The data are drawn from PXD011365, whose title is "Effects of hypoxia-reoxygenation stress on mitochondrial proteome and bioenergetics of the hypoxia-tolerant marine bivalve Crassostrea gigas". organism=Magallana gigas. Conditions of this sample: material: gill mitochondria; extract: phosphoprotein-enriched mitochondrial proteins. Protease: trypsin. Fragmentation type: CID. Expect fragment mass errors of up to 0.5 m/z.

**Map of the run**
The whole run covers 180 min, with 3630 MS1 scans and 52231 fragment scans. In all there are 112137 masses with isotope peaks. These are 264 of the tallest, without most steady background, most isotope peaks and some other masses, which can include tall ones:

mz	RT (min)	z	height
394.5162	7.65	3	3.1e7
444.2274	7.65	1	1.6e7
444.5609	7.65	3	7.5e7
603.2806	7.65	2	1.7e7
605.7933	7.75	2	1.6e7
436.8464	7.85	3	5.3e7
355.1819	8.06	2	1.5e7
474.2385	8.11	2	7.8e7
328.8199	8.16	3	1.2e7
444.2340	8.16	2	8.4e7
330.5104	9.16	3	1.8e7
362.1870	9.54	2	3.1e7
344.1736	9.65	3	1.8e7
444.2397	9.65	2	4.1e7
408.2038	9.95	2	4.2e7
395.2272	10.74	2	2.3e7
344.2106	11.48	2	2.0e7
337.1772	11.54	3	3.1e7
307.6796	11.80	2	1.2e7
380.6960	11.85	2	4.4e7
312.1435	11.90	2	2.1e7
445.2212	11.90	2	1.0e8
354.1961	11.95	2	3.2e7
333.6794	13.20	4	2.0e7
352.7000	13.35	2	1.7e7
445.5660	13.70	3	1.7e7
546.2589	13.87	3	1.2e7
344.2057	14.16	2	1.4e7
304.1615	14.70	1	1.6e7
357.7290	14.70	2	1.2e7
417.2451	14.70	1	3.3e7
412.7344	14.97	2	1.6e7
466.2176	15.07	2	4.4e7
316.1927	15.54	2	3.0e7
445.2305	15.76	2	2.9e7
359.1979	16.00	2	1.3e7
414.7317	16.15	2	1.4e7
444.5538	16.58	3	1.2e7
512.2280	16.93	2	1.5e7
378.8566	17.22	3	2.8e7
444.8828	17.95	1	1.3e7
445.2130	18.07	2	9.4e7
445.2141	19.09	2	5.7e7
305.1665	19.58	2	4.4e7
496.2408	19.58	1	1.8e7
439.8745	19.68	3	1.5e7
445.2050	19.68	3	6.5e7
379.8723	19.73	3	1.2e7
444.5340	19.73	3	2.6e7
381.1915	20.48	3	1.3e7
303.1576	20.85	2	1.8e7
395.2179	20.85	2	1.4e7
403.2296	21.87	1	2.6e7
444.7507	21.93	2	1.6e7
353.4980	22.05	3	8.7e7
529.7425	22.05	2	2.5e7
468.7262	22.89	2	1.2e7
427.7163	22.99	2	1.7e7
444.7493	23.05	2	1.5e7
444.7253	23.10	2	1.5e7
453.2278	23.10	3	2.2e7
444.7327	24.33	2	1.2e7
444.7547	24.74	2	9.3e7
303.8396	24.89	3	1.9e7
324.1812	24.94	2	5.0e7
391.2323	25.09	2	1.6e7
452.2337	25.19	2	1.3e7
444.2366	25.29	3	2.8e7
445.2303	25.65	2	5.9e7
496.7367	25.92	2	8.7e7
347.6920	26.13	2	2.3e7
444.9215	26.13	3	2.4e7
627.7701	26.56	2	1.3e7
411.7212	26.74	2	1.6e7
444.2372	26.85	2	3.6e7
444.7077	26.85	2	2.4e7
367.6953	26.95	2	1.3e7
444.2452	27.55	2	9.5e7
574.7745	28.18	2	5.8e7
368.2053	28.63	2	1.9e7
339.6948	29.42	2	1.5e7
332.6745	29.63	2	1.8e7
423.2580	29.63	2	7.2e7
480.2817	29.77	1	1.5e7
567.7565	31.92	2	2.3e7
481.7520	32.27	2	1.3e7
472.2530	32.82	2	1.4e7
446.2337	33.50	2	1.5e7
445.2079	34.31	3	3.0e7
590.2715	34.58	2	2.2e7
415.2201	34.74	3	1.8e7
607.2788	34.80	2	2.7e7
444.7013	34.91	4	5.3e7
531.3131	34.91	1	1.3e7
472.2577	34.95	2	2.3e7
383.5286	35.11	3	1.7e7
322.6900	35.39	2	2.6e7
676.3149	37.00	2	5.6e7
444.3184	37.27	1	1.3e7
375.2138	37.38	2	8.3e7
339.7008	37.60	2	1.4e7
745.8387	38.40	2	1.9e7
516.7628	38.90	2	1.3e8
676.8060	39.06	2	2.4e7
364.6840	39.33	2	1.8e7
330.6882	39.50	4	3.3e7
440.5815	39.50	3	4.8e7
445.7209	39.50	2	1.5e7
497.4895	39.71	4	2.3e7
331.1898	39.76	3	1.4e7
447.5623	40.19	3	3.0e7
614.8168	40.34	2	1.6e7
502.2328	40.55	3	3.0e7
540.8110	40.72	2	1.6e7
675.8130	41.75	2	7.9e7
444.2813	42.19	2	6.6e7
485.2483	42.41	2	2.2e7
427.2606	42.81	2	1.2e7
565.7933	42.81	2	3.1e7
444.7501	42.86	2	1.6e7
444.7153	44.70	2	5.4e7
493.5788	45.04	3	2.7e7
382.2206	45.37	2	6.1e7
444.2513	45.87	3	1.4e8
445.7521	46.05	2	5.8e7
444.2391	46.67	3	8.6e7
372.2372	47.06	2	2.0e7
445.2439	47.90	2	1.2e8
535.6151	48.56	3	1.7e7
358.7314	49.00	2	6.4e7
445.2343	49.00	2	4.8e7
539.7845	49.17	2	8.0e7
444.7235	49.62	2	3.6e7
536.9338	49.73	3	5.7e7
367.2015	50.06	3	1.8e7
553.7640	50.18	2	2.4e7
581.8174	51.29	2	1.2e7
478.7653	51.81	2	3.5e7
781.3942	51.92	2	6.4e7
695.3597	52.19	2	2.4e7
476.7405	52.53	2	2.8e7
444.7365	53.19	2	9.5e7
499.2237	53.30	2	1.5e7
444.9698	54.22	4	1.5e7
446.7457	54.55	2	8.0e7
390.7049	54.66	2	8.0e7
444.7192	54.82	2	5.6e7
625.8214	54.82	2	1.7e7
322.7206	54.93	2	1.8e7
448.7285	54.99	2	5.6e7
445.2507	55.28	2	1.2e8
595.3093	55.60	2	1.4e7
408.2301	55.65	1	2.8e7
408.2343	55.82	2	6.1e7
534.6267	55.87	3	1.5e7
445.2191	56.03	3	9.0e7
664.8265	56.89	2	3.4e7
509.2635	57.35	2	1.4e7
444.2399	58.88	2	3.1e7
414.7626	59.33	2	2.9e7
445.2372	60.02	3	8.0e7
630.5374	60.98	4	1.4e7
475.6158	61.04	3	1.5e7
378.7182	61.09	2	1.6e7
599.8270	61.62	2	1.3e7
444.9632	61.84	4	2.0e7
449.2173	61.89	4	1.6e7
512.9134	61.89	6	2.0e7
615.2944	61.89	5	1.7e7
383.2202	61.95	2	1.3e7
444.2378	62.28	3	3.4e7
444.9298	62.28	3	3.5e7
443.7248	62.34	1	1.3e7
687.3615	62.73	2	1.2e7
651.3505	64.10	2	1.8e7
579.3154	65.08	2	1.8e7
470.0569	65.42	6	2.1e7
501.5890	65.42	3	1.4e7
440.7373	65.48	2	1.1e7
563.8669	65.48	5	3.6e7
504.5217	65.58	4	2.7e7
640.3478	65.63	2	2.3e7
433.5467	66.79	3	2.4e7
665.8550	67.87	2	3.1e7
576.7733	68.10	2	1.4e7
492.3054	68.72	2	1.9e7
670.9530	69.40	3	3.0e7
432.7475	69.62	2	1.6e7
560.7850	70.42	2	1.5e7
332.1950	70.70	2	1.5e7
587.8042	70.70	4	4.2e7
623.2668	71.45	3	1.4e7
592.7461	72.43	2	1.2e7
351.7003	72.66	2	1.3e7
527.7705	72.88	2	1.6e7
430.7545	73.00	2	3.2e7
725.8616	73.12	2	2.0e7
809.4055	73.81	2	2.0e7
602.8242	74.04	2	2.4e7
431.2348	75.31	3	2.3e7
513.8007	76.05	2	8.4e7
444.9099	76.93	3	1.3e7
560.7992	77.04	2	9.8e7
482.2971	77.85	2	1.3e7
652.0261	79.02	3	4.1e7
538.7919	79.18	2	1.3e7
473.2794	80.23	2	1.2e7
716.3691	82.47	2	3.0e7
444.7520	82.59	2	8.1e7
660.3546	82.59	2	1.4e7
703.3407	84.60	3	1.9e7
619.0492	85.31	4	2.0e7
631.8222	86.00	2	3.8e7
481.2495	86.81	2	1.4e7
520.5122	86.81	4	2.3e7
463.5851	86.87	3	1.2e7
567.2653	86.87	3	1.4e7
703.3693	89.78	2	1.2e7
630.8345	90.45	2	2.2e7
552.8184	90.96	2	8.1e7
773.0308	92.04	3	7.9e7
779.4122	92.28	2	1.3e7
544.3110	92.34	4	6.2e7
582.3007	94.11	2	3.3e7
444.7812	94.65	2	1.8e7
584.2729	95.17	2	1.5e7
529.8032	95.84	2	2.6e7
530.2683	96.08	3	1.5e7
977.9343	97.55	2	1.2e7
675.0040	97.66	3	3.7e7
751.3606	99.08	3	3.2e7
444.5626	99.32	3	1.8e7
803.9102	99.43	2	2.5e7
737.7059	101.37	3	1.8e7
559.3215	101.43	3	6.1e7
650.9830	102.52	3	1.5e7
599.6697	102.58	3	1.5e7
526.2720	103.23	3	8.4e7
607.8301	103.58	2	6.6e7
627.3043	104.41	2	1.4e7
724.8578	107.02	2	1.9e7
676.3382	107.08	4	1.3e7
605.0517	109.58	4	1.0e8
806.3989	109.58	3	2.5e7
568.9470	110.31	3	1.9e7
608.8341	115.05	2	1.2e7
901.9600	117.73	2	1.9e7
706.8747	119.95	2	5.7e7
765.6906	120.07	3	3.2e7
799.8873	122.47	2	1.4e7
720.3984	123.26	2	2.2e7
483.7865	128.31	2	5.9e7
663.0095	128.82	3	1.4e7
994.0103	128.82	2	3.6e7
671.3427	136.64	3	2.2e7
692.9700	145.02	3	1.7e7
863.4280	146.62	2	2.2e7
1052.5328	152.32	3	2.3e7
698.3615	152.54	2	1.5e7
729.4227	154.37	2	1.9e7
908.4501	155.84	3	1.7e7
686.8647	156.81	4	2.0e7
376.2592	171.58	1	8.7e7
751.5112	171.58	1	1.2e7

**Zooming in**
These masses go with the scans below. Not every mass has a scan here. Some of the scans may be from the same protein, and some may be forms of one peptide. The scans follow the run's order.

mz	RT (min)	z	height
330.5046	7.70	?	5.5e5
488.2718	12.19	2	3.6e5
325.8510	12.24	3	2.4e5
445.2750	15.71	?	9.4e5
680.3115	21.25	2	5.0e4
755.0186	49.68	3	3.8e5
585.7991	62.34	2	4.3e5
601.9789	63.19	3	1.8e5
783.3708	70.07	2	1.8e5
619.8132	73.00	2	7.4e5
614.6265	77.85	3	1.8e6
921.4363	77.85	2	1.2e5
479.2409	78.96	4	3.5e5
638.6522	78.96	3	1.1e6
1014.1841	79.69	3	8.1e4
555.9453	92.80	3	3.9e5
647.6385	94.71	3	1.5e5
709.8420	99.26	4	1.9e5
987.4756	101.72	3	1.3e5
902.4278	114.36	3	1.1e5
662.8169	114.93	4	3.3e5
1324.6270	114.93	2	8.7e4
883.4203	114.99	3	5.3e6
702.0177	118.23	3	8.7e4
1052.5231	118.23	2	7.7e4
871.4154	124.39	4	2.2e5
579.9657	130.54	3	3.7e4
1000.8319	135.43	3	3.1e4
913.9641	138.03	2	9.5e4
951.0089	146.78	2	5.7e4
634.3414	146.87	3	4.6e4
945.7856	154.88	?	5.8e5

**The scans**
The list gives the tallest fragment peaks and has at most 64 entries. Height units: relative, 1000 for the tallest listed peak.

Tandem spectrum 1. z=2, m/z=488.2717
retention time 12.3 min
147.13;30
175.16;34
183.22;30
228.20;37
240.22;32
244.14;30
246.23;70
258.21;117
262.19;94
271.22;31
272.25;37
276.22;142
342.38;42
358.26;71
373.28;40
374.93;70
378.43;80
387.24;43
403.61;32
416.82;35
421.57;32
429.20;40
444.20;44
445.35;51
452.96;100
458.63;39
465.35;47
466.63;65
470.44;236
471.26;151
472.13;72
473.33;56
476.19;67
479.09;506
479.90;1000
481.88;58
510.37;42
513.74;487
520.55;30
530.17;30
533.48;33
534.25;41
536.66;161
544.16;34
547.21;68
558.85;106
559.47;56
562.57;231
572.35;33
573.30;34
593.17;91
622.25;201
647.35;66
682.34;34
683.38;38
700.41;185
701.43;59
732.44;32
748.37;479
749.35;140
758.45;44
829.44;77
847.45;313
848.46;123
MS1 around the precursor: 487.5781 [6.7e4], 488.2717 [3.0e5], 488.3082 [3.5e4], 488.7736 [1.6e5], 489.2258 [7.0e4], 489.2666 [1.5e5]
Fragment matches:
y1+: 147.13
y2+: 276.22
y4+: 534.25
y5+: 647.35
y6+: 748.37
y7+: 847.45
b2+: 228.20
b6+: 700.41
y2-H2O+: 258.21
y3-H2O+: 387.24
b6-H2O+: 682.34
b6-NH3+: 683.38
parent-H2O++: 479.09
b6+ isotope: 701.43
y6+ isotope: 749.35
y7+ isotope: 848.46
Peptide call: KVTLEEEK
Confidence in the match: 85%
Alternative assignments: something unlisted 15%

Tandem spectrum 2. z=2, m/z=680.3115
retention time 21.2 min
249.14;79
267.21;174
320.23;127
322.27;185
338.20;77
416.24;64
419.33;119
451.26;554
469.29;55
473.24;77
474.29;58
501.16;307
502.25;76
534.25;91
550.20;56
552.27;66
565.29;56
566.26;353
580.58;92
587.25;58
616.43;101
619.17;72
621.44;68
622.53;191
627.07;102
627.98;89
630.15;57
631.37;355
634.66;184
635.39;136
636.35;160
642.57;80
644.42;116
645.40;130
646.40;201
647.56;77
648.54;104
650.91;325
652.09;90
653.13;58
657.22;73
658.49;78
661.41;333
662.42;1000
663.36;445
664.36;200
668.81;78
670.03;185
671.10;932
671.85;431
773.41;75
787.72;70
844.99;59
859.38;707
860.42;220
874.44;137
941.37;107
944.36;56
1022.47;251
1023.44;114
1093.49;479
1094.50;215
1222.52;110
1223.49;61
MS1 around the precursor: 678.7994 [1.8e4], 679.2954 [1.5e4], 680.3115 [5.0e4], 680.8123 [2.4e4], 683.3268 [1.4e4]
Fragment matches:
y4+: 419.33
y5+: 534.25
y8+: 859.38
y9+: 1022.47
y10+: 1093.49
y11+: 1222.52
b2+: 267.21
b3+: 338.20
b4+: 501.16
b8+: 941.37
b2-H2O+: 249.14
b3-H2O+: 320.23
a4+: 473.24
parent-H2O++: 671.10
b4+ isotope: 502.25
y8+ isotope: 860.42
y9+ isotope: 1023.44
y10+ isotope: 1094.50
y11+ isotope: 1223.49
Peptide call: HEAYPVEDSNAK
Confidence in the match: 99%
Alternative assignments: -
Source protein: C-Jun-amino-terminal kinase-interacting protein 4 (A0A8W8LCX3, Magallana gigas)

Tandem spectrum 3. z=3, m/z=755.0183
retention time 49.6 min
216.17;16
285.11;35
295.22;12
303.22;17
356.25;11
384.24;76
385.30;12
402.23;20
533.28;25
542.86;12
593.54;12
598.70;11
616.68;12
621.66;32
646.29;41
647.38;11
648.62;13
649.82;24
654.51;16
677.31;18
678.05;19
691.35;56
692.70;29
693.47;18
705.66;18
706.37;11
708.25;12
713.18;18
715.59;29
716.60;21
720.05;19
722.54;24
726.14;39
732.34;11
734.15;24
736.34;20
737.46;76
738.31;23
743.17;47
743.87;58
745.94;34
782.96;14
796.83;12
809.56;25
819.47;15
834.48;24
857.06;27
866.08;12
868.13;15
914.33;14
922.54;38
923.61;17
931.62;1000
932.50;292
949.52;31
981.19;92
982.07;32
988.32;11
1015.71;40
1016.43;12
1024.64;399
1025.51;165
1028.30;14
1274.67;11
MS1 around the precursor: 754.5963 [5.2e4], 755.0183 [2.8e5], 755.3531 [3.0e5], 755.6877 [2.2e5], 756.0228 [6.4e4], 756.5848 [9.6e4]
Fragment matches:
y4+: 533.28
y5+: 646.29
y7+: 834.48
y8+: 949.52
y16++: 931.62
y16+++: 621.66
y17++: 981.19
y18++: 1024.64
b4+: 402.23
b13++: 715.59
b15++: 809.56
y16-H2O++: 922.54
y18-H2O++: 1015.71
b3-H2O+: 285.11
b4-H2O+: 384.24
b16-H2O++: 857.06
b4-H2O+ isotope: 385.30
y5+ isotope: 647.38
Peptide call: SQSVPQSVDRTEDSTLDNER
Confidence in the match: 99%
Alternative assignments: -
Source protein: C-Jun-amino-terminal kinase-interacting protein 4 (A0A8W8LCX3, Magallana gigas)

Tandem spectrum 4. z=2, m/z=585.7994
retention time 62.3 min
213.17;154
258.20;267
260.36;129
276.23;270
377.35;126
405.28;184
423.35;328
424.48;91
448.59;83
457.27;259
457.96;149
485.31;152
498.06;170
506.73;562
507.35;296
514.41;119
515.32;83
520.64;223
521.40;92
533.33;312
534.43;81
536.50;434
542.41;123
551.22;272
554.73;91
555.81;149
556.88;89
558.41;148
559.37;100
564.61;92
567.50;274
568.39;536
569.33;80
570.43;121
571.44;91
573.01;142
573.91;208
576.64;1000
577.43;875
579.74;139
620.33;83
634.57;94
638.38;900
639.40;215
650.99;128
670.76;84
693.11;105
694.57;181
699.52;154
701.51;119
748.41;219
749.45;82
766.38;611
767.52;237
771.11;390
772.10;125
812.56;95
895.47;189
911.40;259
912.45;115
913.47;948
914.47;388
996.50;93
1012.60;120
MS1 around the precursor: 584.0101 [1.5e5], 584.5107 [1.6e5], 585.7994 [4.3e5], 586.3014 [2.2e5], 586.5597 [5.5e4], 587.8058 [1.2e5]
Fragment matches:
y2+: 276.23
y3+: 423.35
y4+: 551.22
y5+: 638.38
y6+: 766.38
y7+: 913.47
y7++: 457.27
y8+: 1012.60
y8++: 506.73
y9++: 542.41
b3+: 258.20
b4+: 405.28
b5+: 533.33
b6+: 620.33
b7+: 748.41
b8+: 895.47
b9+: 996.50
a4+: 377.35
parent-H2O++: 576.64
y3+ isotope: 424.48
b5+ isotope: 534.43
y5+ isotope: 639.40
y6+ isotope: 767.52
y7+ isotope: 914.47
Peptide call: SAVFQSQFTR
Confidence in the match: 99%
Alternative assignments: -
Source protein: BTB domain-containing protein (A0A8W8JZV6, Magallana gigas)

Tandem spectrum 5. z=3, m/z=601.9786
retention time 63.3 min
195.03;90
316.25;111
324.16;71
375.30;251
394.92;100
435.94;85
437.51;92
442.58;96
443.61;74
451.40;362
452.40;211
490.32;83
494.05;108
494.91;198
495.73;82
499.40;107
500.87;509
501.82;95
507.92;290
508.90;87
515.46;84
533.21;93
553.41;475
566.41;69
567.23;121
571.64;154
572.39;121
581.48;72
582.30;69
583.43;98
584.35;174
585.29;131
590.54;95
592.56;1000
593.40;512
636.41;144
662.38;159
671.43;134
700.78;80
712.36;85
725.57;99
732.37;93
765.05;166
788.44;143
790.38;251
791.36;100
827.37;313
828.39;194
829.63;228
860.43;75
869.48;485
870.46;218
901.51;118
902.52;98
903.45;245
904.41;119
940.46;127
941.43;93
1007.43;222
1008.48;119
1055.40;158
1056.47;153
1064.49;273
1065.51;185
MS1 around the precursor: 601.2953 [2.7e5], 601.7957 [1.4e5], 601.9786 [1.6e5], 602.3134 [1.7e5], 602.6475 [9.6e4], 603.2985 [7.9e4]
Fragment matches:
y4+: 533.21
y5+: 662.38
y6+: 790.38
y7+: 903.45
y13+++: 553.41
b6+: 788.44
b6++: 394.92
b7+: 901.51
b7++: 451.40
b8++: 507.92
b10++: 636.41
b11++: 700.78
b12++: 765.05
b13++: 829.63
y6+ isotope: 791.36
y7+ isotope: 904.41
Peptide call: FRENQLILQEEQEK
Confidence in the match: 99%
Alternative assignments: -
Source protein: Mitochondrial import inner membrane translocase subunit TIM50 (A0A8W8HPD4, Magallana gigas)

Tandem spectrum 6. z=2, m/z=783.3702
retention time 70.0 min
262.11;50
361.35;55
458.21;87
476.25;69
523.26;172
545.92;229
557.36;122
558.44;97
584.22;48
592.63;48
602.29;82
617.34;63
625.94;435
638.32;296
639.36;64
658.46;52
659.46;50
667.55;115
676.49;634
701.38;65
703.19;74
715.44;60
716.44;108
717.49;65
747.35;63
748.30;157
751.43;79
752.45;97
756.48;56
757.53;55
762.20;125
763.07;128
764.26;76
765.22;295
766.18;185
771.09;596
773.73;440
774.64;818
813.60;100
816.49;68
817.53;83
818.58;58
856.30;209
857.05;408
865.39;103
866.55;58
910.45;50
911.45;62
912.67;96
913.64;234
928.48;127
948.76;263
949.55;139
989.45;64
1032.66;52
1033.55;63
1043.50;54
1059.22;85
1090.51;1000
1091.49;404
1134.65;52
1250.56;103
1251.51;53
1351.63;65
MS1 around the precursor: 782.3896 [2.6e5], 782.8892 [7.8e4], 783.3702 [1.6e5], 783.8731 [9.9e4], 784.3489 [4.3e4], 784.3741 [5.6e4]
Fragment matches:
y2+: 262.11
y5+: 523.26
y6+: 638.32
y7+: 751.43
y8+: 865.39
y10+: 1090.51
y10++: 545.92
y11+: 1250.56
y11++: 625.94
y12+: 1351.63
y12++: 676.49
b4+: 476.25
b6+: 701.38
b8+: 928.48
b9+: 1043.50
b4-H2O+: 458.21
b8-H2O+: 910.45
b8-NH3+: 911.45
parent-H2O++: 774.64
y6+ isotope: 639.36
y8+ isotope: 866.55
y10+ isotope: 1091.49
y11+ isotope: 1251.51
Peptide call: TLTC[+57.0215]PQNIDGGFSR
Confidence in the match: 99%
Alternative assignments: -
Source protein: Uncharacterized protein (A0A8W8JNB4, Magallana gigas)

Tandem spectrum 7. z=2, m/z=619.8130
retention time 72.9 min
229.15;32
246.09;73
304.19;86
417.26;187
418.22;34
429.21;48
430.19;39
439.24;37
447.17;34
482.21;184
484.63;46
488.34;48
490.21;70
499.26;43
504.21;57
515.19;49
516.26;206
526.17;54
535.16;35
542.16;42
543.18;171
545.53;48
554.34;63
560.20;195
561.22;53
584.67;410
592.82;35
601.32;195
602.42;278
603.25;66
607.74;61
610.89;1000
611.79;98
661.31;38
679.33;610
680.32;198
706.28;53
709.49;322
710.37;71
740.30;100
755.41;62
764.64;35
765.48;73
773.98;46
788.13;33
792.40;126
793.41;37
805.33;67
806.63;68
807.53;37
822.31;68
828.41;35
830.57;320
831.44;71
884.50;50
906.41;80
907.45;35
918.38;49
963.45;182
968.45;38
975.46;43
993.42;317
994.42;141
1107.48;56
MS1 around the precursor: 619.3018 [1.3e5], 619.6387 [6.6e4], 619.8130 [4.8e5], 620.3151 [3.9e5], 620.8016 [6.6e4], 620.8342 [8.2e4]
Fragment matches:
y2+: 304.19
y3+: 417.26
y4+: 516.26
y5+: 679.33
y6+: 792.40
y7+: 906.41
y8+: 993.42
y9+: 1107.48
y9++: 554.34
b2+: 246.09
b4+: 447.17
b5+: 560.20
b7+: 822.31
y4-NH3+: 499.26
y5-H2O+: 661.31
y8-H2O+: 975.46
b2-NH3+: 229.15
b4-H2O+: 429.21
b5-H2O+: 542.16
b5-NH3+: 543.18
b6-NH3+: 706.28
b7-NH3+: 805.33
b8-NH3+: 918.38
parent-H2O++: 610.89
y3+ isotope: 418.22
b5+ isotope: 561.22
y5+ isotope: 680.32
y6+ isotope: 793.41
y8+ isotope: 994.42
Peptide call: MNSNIYVLER
Confidence in the match: 99%
Alternative assignments: -
Source protein: Fibronectin type-III domain-containing protein (A0A8W8J8N7, Magallana gigas)

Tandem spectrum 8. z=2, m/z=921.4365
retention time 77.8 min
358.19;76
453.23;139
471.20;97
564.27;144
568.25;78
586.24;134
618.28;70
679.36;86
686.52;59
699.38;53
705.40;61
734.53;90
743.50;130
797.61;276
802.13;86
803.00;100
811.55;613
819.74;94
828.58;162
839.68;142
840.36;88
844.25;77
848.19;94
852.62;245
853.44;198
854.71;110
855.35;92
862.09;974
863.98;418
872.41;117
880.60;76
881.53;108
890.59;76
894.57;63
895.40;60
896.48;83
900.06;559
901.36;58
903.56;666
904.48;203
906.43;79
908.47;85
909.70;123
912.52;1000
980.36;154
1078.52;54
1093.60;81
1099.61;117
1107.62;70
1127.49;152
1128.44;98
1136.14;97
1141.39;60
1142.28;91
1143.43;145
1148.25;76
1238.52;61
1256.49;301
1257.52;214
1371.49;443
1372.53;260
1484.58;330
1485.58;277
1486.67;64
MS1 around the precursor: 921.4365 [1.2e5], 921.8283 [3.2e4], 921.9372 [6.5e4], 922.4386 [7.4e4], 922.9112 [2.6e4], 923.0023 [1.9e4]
Fragment matches:
y3+: 358.19
y4+: 471.20
y6+: 699.38
y9+: 1127.49
y9++: 564.27
y10+: 1256.49
y12+: 1485.58
y12++: 743.50
y14++: 828.58
y15++: 863.98
b9+: 980.36
b10+: 1143.43
b12+: 1371.49
b13+: 1484.58
b14++: 811.55
b15++: 862.09
y4-H2O+: 453.23
y7-H2O+: 844.25
y5+ or b6+: 586.24
parent-H2O++: 912.52
y9+ isotope: 1128.44
y10+ isotope: 1257.52
b12+ isotope: 1372.53
y12+ isotope: 1486.67
Peptide call: DAGITQEHQYIDLHTT
Confidence in the match: 99%
Alternative assignments: -
Source protein: Uncharacterized protein (A0A8W8K383, Magallana gigas)

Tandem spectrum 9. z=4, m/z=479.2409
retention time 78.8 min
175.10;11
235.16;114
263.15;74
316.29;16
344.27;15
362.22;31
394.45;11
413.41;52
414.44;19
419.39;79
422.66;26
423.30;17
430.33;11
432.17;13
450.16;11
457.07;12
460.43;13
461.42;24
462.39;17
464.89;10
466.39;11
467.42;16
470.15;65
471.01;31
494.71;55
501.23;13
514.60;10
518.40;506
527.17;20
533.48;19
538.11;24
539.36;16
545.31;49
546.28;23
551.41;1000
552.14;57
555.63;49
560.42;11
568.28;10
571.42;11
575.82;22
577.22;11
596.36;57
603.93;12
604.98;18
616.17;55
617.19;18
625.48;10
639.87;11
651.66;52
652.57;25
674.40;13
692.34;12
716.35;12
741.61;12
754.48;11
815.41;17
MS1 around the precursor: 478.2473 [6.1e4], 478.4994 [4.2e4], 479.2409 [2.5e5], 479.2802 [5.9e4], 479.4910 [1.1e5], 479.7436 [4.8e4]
Fragment matches:
y3+: 413.41
y7++: 419.39
y13+++: 518.40
y14+++: 551.41
b2+: 263.15
b3+: 362.22
a2+: 235.16
y3+ isotope: 414.44
Peptide call: DFVALC[+57.0215]QKDPDVLHEK
Confidence in the match: 98%
Alternative assignments: -
Source protein: STI1 domain-containing protein (A0A8W8L8F8, Magallana gigas)

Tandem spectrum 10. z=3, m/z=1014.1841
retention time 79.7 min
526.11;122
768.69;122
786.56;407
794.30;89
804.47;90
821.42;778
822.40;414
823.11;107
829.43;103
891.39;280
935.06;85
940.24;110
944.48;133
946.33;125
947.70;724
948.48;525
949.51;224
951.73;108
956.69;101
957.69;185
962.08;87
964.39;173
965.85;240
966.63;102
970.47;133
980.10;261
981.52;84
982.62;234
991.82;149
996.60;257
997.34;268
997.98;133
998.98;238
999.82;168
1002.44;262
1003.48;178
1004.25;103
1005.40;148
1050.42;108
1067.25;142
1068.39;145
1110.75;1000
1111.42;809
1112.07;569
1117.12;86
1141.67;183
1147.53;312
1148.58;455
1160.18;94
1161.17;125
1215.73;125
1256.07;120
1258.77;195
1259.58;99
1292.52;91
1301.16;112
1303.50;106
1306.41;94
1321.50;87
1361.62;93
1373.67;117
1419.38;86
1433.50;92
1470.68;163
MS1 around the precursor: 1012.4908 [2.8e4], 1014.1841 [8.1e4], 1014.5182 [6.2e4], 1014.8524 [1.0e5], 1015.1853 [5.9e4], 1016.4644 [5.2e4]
Fragment matches:
y7+: 794.30
y8+: 891.39
y9+: 1005.40
y11+: 1215.73
y13+: 1373.67
y15++: 786.56
y18++: 947.70
y19++: 997.98
y21++: 1110.75
y22++: 1160.18
y28++: 1470.68
b5+: 526.11
b8+: 821.42
b11+: 1147.53
b19++: 962.08
b8-NH3+: 804.47
b8+ isotope: 822.40
Peptide call: TPQQAPVVPQTPPQPTTGPINPSAEQMTK
Confidence in the match: 90%
Alternative assignments: -
Source protein: TOM1-like protein 2 (A0A8W8M612, Magallana gigas)

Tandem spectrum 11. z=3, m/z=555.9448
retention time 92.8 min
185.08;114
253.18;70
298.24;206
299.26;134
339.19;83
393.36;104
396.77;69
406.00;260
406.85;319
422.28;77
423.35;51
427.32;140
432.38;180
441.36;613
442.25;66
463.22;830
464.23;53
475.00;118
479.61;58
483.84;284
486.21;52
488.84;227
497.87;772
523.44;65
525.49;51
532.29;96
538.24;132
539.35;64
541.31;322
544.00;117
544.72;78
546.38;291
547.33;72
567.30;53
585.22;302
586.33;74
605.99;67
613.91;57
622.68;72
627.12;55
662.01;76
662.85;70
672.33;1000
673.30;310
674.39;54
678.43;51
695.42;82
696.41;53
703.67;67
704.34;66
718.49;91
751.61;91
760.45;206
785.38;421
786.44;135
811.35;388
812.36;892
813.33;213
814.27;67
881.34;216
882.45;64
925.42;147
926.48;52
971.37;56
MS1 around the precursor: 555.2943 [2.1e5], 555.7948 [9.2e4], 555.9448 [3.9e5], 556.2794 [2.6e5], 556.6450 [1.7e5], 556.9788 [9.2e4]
Fragment matches:
y3+: 422.28
y4+: 585.22
y5+: 672.33
y6+: 785.38
y6++: 393.36
y8+: 971.37
y8++: 486.21
b7+: 695.42
b8++: 406.00
b9+: 881.34
b9++: 441.36
b10++: 497.87
b11++: 541.31
b12++: 622.68
b14++: 760.45
b7-H2O++: 339.19
b9-H2O++: 432.38
b10-H2O++: 488.84
b11-H2O++: 532.29
a3+: 298.24
y4+ isotope: 586.33
y5+ isotope: 673.30
y6+ isotope: 786.44
b9+ isotope: 882.45
Peptide call: TSHAGIQDAISYFQK
Confidence in the match: 99%
Alternative assignments: -
Source protein: Rhophilin-2-B (CGI_10016245, K1QDG7, Magallana gigas)

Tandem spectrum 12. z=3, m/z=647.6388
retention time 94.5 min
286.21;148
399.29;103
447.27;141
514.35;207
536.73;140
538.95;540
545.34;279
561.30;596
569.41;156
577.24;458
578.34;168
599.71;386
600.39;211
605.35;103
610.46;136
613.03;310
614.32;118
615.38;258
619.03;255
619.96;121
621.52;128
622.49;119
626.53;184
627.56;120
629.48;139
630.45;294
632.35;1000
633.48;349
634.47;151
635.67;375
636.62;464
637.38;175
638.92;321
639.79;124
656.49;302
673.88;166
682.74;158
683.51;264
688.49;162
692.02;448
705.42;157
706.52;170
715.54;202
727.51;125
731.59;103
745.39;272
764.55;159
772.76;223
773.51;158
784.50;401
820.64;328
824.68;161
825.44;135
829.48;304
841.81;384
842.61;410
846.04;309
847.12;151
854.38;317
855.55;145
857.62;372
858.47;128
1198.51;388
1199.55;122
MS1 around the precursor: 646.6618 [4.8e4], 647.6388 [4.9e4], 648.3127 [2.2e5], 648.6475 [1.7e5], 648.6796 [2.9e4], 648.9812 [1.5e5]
Fragment matches:
y5+: 577.24
y6+: 705.42
y10++: 561.30
y15++: 846.04
b10++: 569.41
b12++: 682.74
b13++: 731.59
b15++: 824.68
b6-H2O+: 745.39
b12-H2O++: 673.88
y5+ isotope: 578.34
Peptide call: SYEVHFGSDDVQPSVFK
Confidence in the match: 90%
Alternative assignments: -
Source protein: C-Jun-amino-terminal kinase-interacting protein 4 (A0A8W8LCX3, Magallana gigas)

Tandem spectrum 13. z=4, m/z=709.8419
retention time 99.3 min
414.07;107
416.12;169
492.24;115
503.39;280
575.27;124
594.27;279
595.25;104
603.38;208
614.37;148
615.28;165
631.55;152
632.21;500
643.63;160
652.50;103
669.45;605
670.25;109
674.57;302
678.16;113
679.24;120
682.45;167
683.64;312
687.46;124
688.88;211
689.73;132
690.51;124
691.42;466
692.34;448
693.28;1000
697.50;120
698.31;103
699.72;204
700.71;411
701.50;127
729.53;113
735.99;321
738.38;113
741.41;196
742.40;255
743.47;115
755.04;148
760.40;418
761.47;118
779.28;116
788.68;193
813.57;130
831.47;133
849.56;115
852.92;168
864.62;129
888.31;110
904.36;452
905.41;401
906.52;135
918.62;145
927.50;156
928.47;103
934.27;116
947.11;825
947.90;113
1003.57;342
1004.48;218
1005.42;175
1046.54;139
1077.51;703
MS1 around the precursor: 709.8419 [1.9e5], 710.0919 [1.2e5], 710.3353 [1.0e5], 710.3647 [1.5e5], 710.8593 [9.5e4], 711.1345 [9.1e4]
Fragment matches:
y5+: 575.27
y6+: 632.21
y8+: 760.40
y9+: 831.47
b16++: 852.92
b17++: 918.62
b18++: 947.11
b19++: 1003.57
b20+++: 693.28
b22+++: 735.99
y8+ isotope: 761.47
Peptide call: FSHDSDPEVAHNAILAMGIAGAGTNNAR
Confidence in the match: 90%
Alternative assignments: -
Source protein: 26S proteasome non-ATPase regulatory subunit 2 (CGI_10002226, K1PEY4, Magallana gigas)

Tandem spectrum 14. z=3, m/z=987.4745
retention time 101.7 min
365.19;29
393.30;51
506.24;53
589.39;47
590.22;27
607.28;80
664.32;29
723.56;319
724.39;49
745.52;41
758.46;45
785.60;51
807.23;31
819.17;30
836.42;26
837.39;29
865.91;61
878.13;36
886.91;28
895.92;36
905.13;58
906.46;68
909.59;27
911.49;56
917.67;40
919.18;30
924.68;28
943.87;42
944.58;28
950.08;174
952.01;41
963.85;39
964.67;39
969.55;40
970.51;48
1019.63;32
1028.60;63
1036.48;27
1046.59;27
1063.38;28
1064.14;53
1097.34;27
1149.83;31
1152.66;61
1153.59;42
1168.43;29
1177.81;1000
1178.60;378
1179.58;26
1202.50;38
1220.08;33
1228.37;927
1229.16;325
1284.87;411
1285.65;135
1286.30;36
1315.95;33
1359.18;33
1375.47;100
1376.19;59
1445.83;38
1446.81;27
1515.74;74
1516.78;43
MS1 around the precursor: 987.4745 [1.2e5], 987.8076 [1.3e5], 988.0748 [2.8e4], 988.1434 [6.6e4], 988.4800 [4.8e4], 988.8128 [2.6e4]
Fragment matches:
y6+: 664.32
y8+: 836.42
y12+: 1152.66
y15+: 1445.83
y15++: 723.56
y24++: 1228.37
y25++: 1284.87
b4+: 393.30
b5+: 506.24
b14+: 1515.74
b14++: 758.46
b27++: 1359.18
a4+: 365.19
b6+ or y5+: 607.28
y23++ or b24++: 1177.81
y12+ isotope: 1153.59
y15+ isotope: 1446.81
b14+ isotope: 1516.78
Peptide call: DGGYITPMAQDRPLPPVGSGDGN[+0.9840]GYISPK
Confidence in the match: 85%
Alternative assignments: something unlisted 15%
Source protein: Uncharacterized protein (A0A8W8K383, Magallana gigas)

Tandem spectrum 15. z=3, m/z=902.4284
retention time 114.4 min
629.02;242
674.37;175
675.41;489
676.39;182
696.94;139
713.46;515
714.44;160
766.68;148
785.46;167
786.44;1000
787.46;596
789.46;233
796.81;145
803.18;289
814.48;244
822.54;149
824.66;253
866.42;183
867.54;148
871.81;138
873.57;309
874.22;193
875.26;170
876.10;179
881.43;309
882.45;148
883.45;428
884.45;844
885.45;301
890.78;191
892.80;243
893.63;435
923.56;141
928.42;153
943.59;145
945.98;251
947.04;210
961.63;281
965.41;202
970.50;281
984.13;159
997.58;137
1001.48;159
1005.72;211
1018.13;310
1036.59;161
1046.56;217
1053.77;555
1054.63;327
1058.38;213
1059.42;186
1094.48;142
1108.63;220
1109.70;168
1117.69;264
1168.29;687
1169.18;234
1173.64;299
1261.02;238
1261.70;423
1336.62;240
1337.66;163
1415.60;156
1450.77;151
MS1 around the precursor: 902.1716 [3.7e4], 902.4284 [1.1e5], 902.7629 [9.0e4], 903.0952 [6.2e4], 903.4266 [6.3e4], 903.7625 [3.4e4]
Fragment matches:
y6+: 713.46
y7+: 814.48
y8+: 943.59
y9+: 1058.38
y10+: 1173.64
y11+: 1336.62
y13++: 822.54
y15++: 961.63
y16++: 1018.13
y17++: 1053.77
y18++: 1117.69
y19++: 1168.29
y21++: 1261.02
b11++: 629.02
b14++: 824.66
b18-H2O++: 1036.59
y6+ isotope: 714.44
y11+ isotope: 1337.66
Peptide call: SPGETQALDYH[+57.0215]LYDDETPLSQLR
Confidence in the match: 60%
Alternative assignments: SPGETQALD[+57.0215]YHLYDDETPLSQLR 15%; something unlisted 25%
The peaks do not settle the modification site.
Source protein: Uncharacterized protein (A0A8W8K383, Magallana gigas), if the peptide is right

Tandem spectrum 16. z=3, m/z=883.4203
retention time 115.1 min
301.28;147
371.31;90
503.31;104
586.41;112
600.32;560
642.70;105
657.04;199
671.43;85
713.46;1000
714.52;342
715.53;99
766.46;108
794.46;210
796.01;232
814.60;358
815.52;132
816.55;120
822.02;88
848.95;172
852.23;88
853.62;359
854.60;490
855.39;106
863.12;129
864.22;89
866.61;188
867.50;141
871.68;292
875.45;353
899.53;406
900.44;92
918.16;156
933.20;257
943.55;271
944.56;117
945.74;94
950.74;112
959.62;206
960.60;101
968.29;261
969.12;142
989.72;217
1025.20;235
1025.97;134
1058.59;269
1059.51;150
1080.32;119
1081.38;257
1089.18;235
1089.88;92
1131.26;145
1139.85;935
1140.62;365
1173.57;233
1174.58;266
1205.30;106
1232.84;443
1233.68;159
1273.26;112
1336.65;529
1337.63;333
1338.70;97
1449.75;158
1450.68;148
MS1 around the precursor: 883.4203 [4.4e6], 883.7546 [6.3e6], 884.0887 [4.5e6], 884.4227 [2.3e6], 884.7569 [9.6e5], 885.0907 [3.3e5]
Fragment matches:
y4+: 503.31
y6+: 713.46
y7+: 814.60
y8+: 943.55
y9+: 1058.59
y10+: 1173.57
y11+: 1336.65
y12+: 1449.75
y14++: 875.45
y15++: 933.20
y16++: 989.72
y17++: 1025.20
y18++: 1089.18
y19++: 1139.85
y21++: 1232.84
y22+++: 854.60
b4+: 371.31
b7+: 671.43
b9+: 899.53
b12++: 657.04
b14++: 796.01
b15++: 853.62
b16++: 918.16
y14-H2O++: 866.61
b8-H2O+: 766.46
b17-H2O++: 959.62
b6+ or b11++: 600.32
y6+ isotope: 714.52
y7+ isotope: 815.52
b9+ isotope: 900.44
y8+ isotope: 944.56
y9+ isotope: 1059.51
y11+ isotope: 1337.63
y12+ isotope: 1450.68
Peptide call: SPGETQALDYHLYDDETPLSQLR
Confidence in the match: 99%
Alternative assignments: -
Source protein: Uncharacterized protein (A0A8W8K383, Magallana gigas)

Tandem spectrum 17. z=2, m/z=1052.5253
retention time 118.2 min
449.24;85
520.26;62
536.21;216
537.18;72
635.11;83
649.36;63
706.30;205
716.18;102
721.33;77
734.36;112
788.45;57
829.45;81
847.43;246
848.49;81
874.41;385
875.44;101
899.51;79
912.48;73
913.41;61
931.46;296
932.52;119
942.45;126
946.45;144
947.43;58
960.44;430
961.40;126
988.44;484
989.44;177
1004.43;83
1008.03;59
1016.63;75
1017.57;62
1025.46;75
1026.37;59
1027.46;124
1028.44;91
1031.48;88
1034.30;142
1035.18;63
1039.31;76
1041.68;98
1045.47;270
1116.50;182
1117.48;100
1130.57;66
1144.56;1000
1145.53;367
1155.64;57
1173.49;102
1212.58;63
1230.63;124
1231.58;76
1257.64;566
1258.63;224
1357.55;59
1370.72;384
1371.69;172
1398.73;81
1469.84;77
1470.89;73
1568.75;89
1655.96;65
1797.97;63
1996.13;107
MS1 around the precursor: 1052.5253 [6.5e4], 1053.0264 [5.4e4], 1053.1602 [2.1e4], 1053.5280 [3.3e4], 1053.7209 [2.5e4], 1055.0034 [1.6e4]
Fragment matches:
y5+: 536.21
y6+: 649.36
y7+: 706.30
y9+: 874.41
y10+: 931.46
y11+: 988.44
y12+: 1045.47
y13+: 1144.56
y14+: 1257.64
y15+: 1370.72
y16+: 1469.84
b5+: 520.26
b6+: 635.11
b7+: 734.36
b8+: 847.43
b9+: 960.44
b11+: 1116.50
b12+: 1173.49
b13+: 1230.63
b15+: 1398.73
b17+: 1568.75
b20+: 1797.97
y12-H2O+: 1027.46
b7-H2O+: 716.18
b8-H2O+: 829.45
b9-H2O+: 942.45
b12-H2O+: 1155.64
b13-H2O+: 1212.58
a10+: 1031.48
y4+ or b4+: 449.24
y5+ isotope: 537.18
b8+ isotope: 848.49
y9+ isotope: 875.44
y10+ isotope: 932.52
b9+ isotope: 961.40
y11+ isotope: 989.44
b11+ isotope: 1117.48
y13+ isotope: 1145.53
b13+ isotope: 1231.58
y14+ isotope: 1258.63
y15+ isotope: 1371.69
y16+ isotope: 1470.89
Peptide call: FGDEADVLIVGGGPAGLSAAC[+57.0215]K
Confidence in the match: 99%
Alternative assignments: -
Source protein: Electron transfer flavoprotein-ubiquinone oxidoreductase (A0A8W8LAQ8, Magallana gigas)

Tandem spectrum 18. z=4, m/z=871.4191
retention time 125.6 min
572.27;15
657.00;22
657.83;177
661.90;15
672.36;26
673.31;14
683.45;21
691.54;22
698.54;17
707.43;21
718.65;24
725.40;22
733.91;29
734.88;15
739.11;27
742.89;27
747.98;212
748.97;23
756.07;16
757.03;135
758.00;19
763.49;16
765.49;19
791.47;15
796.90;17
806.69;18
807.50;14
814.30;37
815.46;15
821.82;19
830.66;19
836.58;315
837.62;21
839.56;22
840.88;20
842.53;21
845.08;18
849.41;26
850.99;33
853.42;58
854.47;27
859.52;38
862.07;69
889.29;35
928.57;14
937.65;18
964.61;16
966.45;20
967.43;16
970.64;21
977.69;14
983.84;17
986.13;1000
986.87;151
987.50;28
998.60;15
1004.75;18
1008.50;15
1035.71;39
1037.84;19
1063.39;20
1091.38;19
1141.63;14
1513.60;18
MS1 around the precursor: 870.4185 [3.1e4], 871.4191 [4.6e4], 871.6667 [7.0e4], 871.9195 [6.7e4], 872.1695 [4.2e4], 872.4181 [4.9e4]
Fragment matches:
y17++: 986.13
y17+++: 657.83
y18++: 1035.71
b11++: 657.00
b13++: 757.03
b13-H2O++ or y20+++: 747.98
Peptide call: FFKDWLESMGATVPPPNEPEEPKEPQPEEK
Confidence in the match: 90%
Alternative assignments: -
Source protein: STI1 domain-containing protein (A0A8W8L8F8, Magallana gigas)

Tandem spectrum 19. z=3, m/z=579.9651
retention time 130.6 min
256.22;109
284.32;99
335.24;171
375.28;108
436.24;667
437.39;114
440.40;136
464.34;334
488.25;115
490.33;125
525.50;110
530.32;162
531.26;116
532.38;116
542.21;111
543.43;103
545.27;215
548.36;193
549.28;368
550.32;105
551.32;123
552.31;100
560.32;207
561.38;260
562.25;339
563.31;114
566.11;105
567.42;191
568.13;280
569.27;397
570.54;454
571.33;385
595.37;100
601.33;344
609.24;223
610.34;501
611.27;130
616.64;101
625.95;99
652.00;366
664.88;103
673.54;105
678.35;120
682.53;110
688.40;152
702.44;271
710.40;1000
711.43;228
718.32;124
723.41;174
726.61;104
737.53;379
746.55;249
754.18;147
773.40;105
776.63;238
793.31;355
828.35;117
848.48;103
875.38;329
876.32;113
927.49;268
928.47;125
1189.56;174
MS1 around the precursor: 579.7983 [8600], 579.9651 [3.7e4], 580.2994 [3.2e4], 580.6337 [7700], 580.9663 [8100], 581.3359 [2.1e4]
Fragment matches:
y2+: 335.24
y3+: 436.24
y4+: 549.28
y5+: 678.35
y6+: 793.31
y8++: 490.33
y10++: 569.27
y11++: 625.95
y12++: 682.53
y13++: 746.55
b3+: 375.28
b4+: 488.25
b5+: 601.33
b6+: 688.40
b11+: 1189.56
b11++: 595.37
b12++: 652.00
b13++: 702.44
b9-H2O++: 464.34
b14-H2O++: 773.40
y3+ isotope: 437.39
y4+ isotope: 550.32
Peptide call: VFQILSASVDELTC[+57.0215]R
Confidence in the match: 99%
Alternative assignments: -
Source protein: Ubiquitin-conjugating enzyme E2 Q2 (CGI_10026978, K1R8K3, Magallana gigas)

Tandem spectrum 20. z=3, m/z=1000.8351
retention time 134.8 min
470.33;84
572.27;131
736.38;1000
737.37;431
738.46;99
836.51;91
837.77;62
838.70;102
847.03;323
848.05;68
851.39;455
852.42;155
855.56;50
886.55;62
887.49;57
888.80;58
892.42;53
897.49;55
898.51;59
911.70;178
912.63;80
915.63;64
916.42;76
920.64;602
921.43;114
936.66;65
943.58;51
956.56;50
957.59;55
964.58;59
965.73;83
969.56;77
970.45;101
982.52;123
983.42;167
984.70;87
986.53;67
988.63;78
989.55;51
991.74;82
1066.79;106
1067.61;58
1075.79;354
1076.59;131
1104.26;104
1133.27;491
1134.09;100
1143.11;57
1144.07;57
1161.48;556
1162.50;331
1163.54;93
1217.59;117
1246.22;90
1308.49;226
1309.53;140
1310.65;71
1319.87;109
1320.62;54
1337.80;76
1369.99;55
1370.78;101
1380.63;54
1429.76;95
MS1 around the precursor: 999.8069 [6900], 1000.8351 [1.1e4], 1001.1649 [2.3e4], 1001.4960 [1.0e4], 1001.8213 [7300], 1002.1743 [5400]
Fragment matches:
y6+: 736.38
y7+: 851.39
y9+: 1161.48
y10+: 1308.49
y16++: 969.56
y23++: 1337.80
b9+: 964.58
b16++: 847.03
b17++: 920.64
b19++: 1075.79
b20++: 1133.27
b22++: 1246.22
b23++: 1319.87
b19-H2O++: 1066.79
b17-H2O++ or y15-NH3++: 911.70
y6+ isotope: 737.37
y7+ isotope: 852.42
y9+ isotope: 1162.50
y10+ isotope: 1309.53
Peptide call: VLNPPFKPAVVQTDDAFYFDPEFTSR
Confidence in the match: 90%
Alternative assignments: -
Source protein: Ribosomal protein S6 kinase (A0A8W8J9Q4, Magallana gigas)

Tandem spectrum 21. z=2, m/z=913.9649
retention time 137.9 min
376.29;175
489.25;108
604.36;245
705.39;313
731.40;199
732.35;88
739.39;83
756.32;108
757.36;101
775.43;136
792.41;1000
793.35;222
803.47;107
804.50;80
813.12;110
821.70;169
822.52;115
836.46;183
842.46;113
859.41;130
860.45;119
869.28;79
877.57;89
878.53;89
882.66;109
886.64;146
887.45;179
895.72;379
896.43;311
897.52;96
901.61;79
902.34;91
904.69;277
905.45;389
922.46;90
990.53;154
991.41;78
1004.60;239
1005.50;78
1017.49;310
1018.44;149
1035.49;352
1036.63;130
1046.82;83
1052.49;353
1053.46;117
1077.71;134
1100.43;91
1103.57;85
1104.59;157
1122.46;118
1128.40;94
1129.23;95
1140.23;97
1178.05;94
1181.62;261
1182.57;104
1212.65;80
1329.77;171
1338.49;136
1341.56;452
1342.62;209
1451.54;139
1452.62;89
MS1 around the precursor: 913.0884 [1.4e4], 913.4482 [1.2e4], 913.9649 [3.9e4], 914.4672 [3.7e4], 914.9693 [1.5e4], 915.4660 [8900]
Fragment matches:
y7+: 731.40
y8+: 859.41
y9+: 990.53
y10+: 1103.57
b7+: 836.46
b12+: 1338.49
b13+: 1451.54
y8-NH3+: 842.46
b3-H2O+: 376.29
b6-H2O+: 705.39
parent-H2O++: 904.69
y7+ isotope: 732.35
y9+ isotope: 991.41
b13+ isotope: 1452.62
Peptide call: VYMVTELMQGGELLDK isolated at M+1
Confidence in the match: 65%
Alternative assignments: DPVSSVNHMSQRSVKR 10%; something unlisted 25%
The fragments do not clearly separate these candidates.
Source protein: Ribosomal protein S6 kinase (A0A8W8J9Q4, Magallana gigas), if the peptide is right

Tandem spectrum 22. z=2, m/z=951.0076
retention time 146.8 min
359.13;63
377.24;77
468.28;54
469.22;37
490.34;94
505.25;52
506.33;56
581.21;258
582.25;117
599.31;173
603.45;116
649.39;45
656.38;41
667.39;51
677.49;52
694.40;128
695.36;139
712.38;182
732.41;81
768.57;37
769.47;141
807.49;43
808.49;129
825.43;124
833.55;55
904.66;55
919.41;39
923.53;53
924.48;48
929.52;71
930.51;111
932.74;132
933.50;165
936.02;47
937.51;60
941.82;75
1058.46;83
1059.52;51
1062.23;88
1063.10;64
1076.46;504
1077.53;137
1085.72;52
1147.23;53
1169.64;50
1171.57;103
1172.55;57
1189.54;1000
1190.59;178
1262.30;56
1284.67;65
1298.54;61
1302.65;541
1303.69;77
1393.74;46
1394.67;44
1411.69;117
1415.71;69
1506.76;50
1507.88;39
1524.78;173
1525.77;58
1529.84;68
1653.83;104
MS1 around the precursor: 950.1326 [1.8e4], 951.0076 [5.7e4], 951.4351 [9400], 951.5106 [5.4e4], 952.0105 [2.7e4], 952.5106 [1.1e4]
Fragment matches:
y3+: 377.24
y4+: 490.34
y5+: 603.45
y6+: 732.41
y7+: 833.55
y9+: 1076.46
y10+: 1189.54
y11+: 1302.65
y12+: 1415.71
y13+: 1529.84
b5+: 599.31
b6+: 712.38
b7+: 825.43
b10+: 1169.64
b11+: 1298.54
b12+: 1411.69
b13+: 1524.78
b14+: 1653.83
y3-H2O+: 359.13
y8-H2O+: 929.52
y8-NH3+: 930.51
y9-H2O+: 1058.46
y10-H2O+: 1171.57
y11-H2O+: 1284.67
b4-H2O+: 468.28
b5-H2O+: 581.21
b6-H2O+: 694.40
b6-NH3+: 695.36
b7-H2O+: 807.49
b7-NH3+: 808.49
b8-NH3+: 937.51
b12-H2O+: 1393.74
b13-H2O+: 1506.76
y9+ isotope: 1077.53
y10+ isotope: 1190.59
y11+ isotope: 1303.69
b13+ isotope: 1525.77
Peptide call: ELENLILENTELLETK
Confidence in the match: 99%
Alternative assignments: -
Source protein: C-Jun-amino-terminal kinase-interacting protein 4 (A0A8W8LCX3, Magallana gigas)

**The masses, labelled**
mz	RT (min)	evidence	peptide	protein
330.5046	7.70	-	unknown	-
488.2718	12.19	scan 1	KVTLEEEK	-
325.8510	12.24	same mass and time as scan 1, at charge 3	KVTLEEEK	-
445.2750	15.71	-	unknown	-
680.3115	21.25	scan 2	HEAYPVEDSNAK	C-Jun-amino-terminal kinase-interacting protein 4 (A0A8W8LCX3)
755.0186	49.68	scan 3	SQSVPQSVDRTEDSTLDNER	C-Jun-amino-terminal kinase-interacting protein 4 (A0A8W8LCX3)
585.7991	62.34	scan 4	SAVFQSQFTR	BTB domain-containing protein (A0A8W8JZV6)
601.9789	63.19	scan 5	FRENQLILQEEQEK	Mitochondrial import inner membrane translocase subunit TIM50 (A0A8W8HPD4)
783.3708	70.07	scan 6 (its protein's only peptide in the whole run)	TLTC[+57.0215]PQNIDGGFSR	Uncharacterized protein (A0A8W8JNB4) (rests on one peptide)
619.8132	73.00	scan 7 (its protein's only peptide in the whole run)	MNSNIYVLER	Fibronectin type-III domain-containing protein (A0A8W8J8N7) (rests on one peptide)
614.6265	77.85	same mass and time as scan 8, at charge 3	DAGITQEHQYIDLHTT	Uncharacterized protein (A0A8W8K383)
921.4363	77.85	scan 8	DAGITQEHQYIDLHTT	Uncharacterized protein (A0A8W8K383)
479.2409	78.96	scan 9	DFVALC[+57.0215]QKDPDVLHEK	STI1 domain-containing protein (A0A8W8L8F8)
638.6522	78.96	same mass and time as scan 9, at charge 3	DFVALC[+57.0215]QKDPDVLHEK	STI1 domain-containing protein (A0A8W8L8F8)
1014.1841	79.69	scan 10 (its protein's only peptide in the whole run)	TPQQAPVVPQTPPQPTTGPINPSAEQMTK	TOM1-like protein 2 (A0A8W8M612) (rests on one peptide)
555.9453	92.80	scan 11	TSHAGIQDAISYFQK	Rhophilin-2-B (K1QDG7)
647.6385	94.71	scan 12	SYEVHFGSDDVQPSVFK	C-Jun-amino-terminal kinase-interacting protein 4 (A0A8W8LCX3)
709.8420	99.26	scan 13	FSHDSDPEVAHNAILAMGIAGAGTNNAR	26S proteasome non-ATPase regulatory subunit 2 (K1PEY4)
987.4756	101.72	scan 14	DGGYITPMAQDRPLPPVGSGDGN[+0.9840]GYISPK	Uncharacterized protein (A0A8W8K383)
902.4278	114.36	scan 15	SPGETQALDYH[+57.0215]LYDDETPLSQLR (uncertain)	Uncharacterized protein (A0A8W8K383), if the peptide is right
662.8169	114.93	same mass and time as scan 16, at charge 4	SPGETQALDYHLYDDETPLSQLR	Uncharacterized protein (A0A8W8K383)
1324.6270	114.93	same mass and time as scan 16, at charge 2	SPGETQALDYHLYDDETPLSQLR	Uncharacterized protein (A0A8W8K383)
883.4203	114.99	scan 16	SPGETQALDYHLYDDETPLSQLR	Uncharacterized protein (A0A8W8K383)
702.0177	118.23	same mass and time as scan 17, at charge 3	FGDEADVLIVGGGPAGLSAAC[+57.0215]K	Electron transfer flavoprotein-ubiquinone oxidoreductase (A0A8W8LAQ8)
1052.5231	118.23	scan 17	FGDEADVLIVGGGPAGLSAAC[+57.0215]K	Electron transfer flavoprotein-ubiquinone oxidoreductase (A0A8W8LAQ8)
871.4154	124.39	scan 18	FFKDWLESMGATVPPPNEPEEPKEPQPEEK	STI1 domain-containing protein (A0A8W8L8F8)
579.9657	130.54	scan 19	VFQILSASVDELTC[+57.0215]R	Ubiquitin-conjugating enzyme E2 Q2 (K1R8K3)
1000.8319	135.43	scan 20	VLNPPFKPAVVQTDDAFYFDPEFTSR	Ribosomal protein S6 kinase (A0A8W8J9Q4)
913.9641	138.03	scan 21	VYMVTELMQGGELLDK isolated at M+1 (uncertain)	Ribosomal protein S6 kinase (A0A8W8J9Q4), if the peptide is right
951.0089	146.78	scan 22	ELENLILENTELLETK	C-Jun-amino-terminal kinase-interacting protein 4 (A0A8W8LCX3)
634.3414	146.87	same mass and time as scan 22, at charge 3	ELENLILENTELLETK	C-Jun-amino-terminal kinase-interacting protein 4 (A0A8W8LCX3)
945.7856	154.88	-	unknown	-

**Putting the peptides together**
- Scans 2, 3, 12 and 22: 4 peptides of C-Jun-amino-terminal kinase-interacting protein 4 (A0A8W8LCX3, Magallana gigas). These scans cover residues 341-360, 521-536, 1079-1095 and 1442-1453 of its 1501 residues.
- Scans 8, 14 and 16: 3 peptides of Uncharacterized protein (A0A8W8K383, Magallana gigas). These scans cover residues 71-93, 131-159 and 231-246 of its 248 residues. Scan 15 may belong here too.
- Scans 9 and 18: 2 peptides of STI1 domain-containing protein (A0A8W8L8F8, Magallana gigas). These scans cover residues 13-28 and 32-61 of its 427 residues.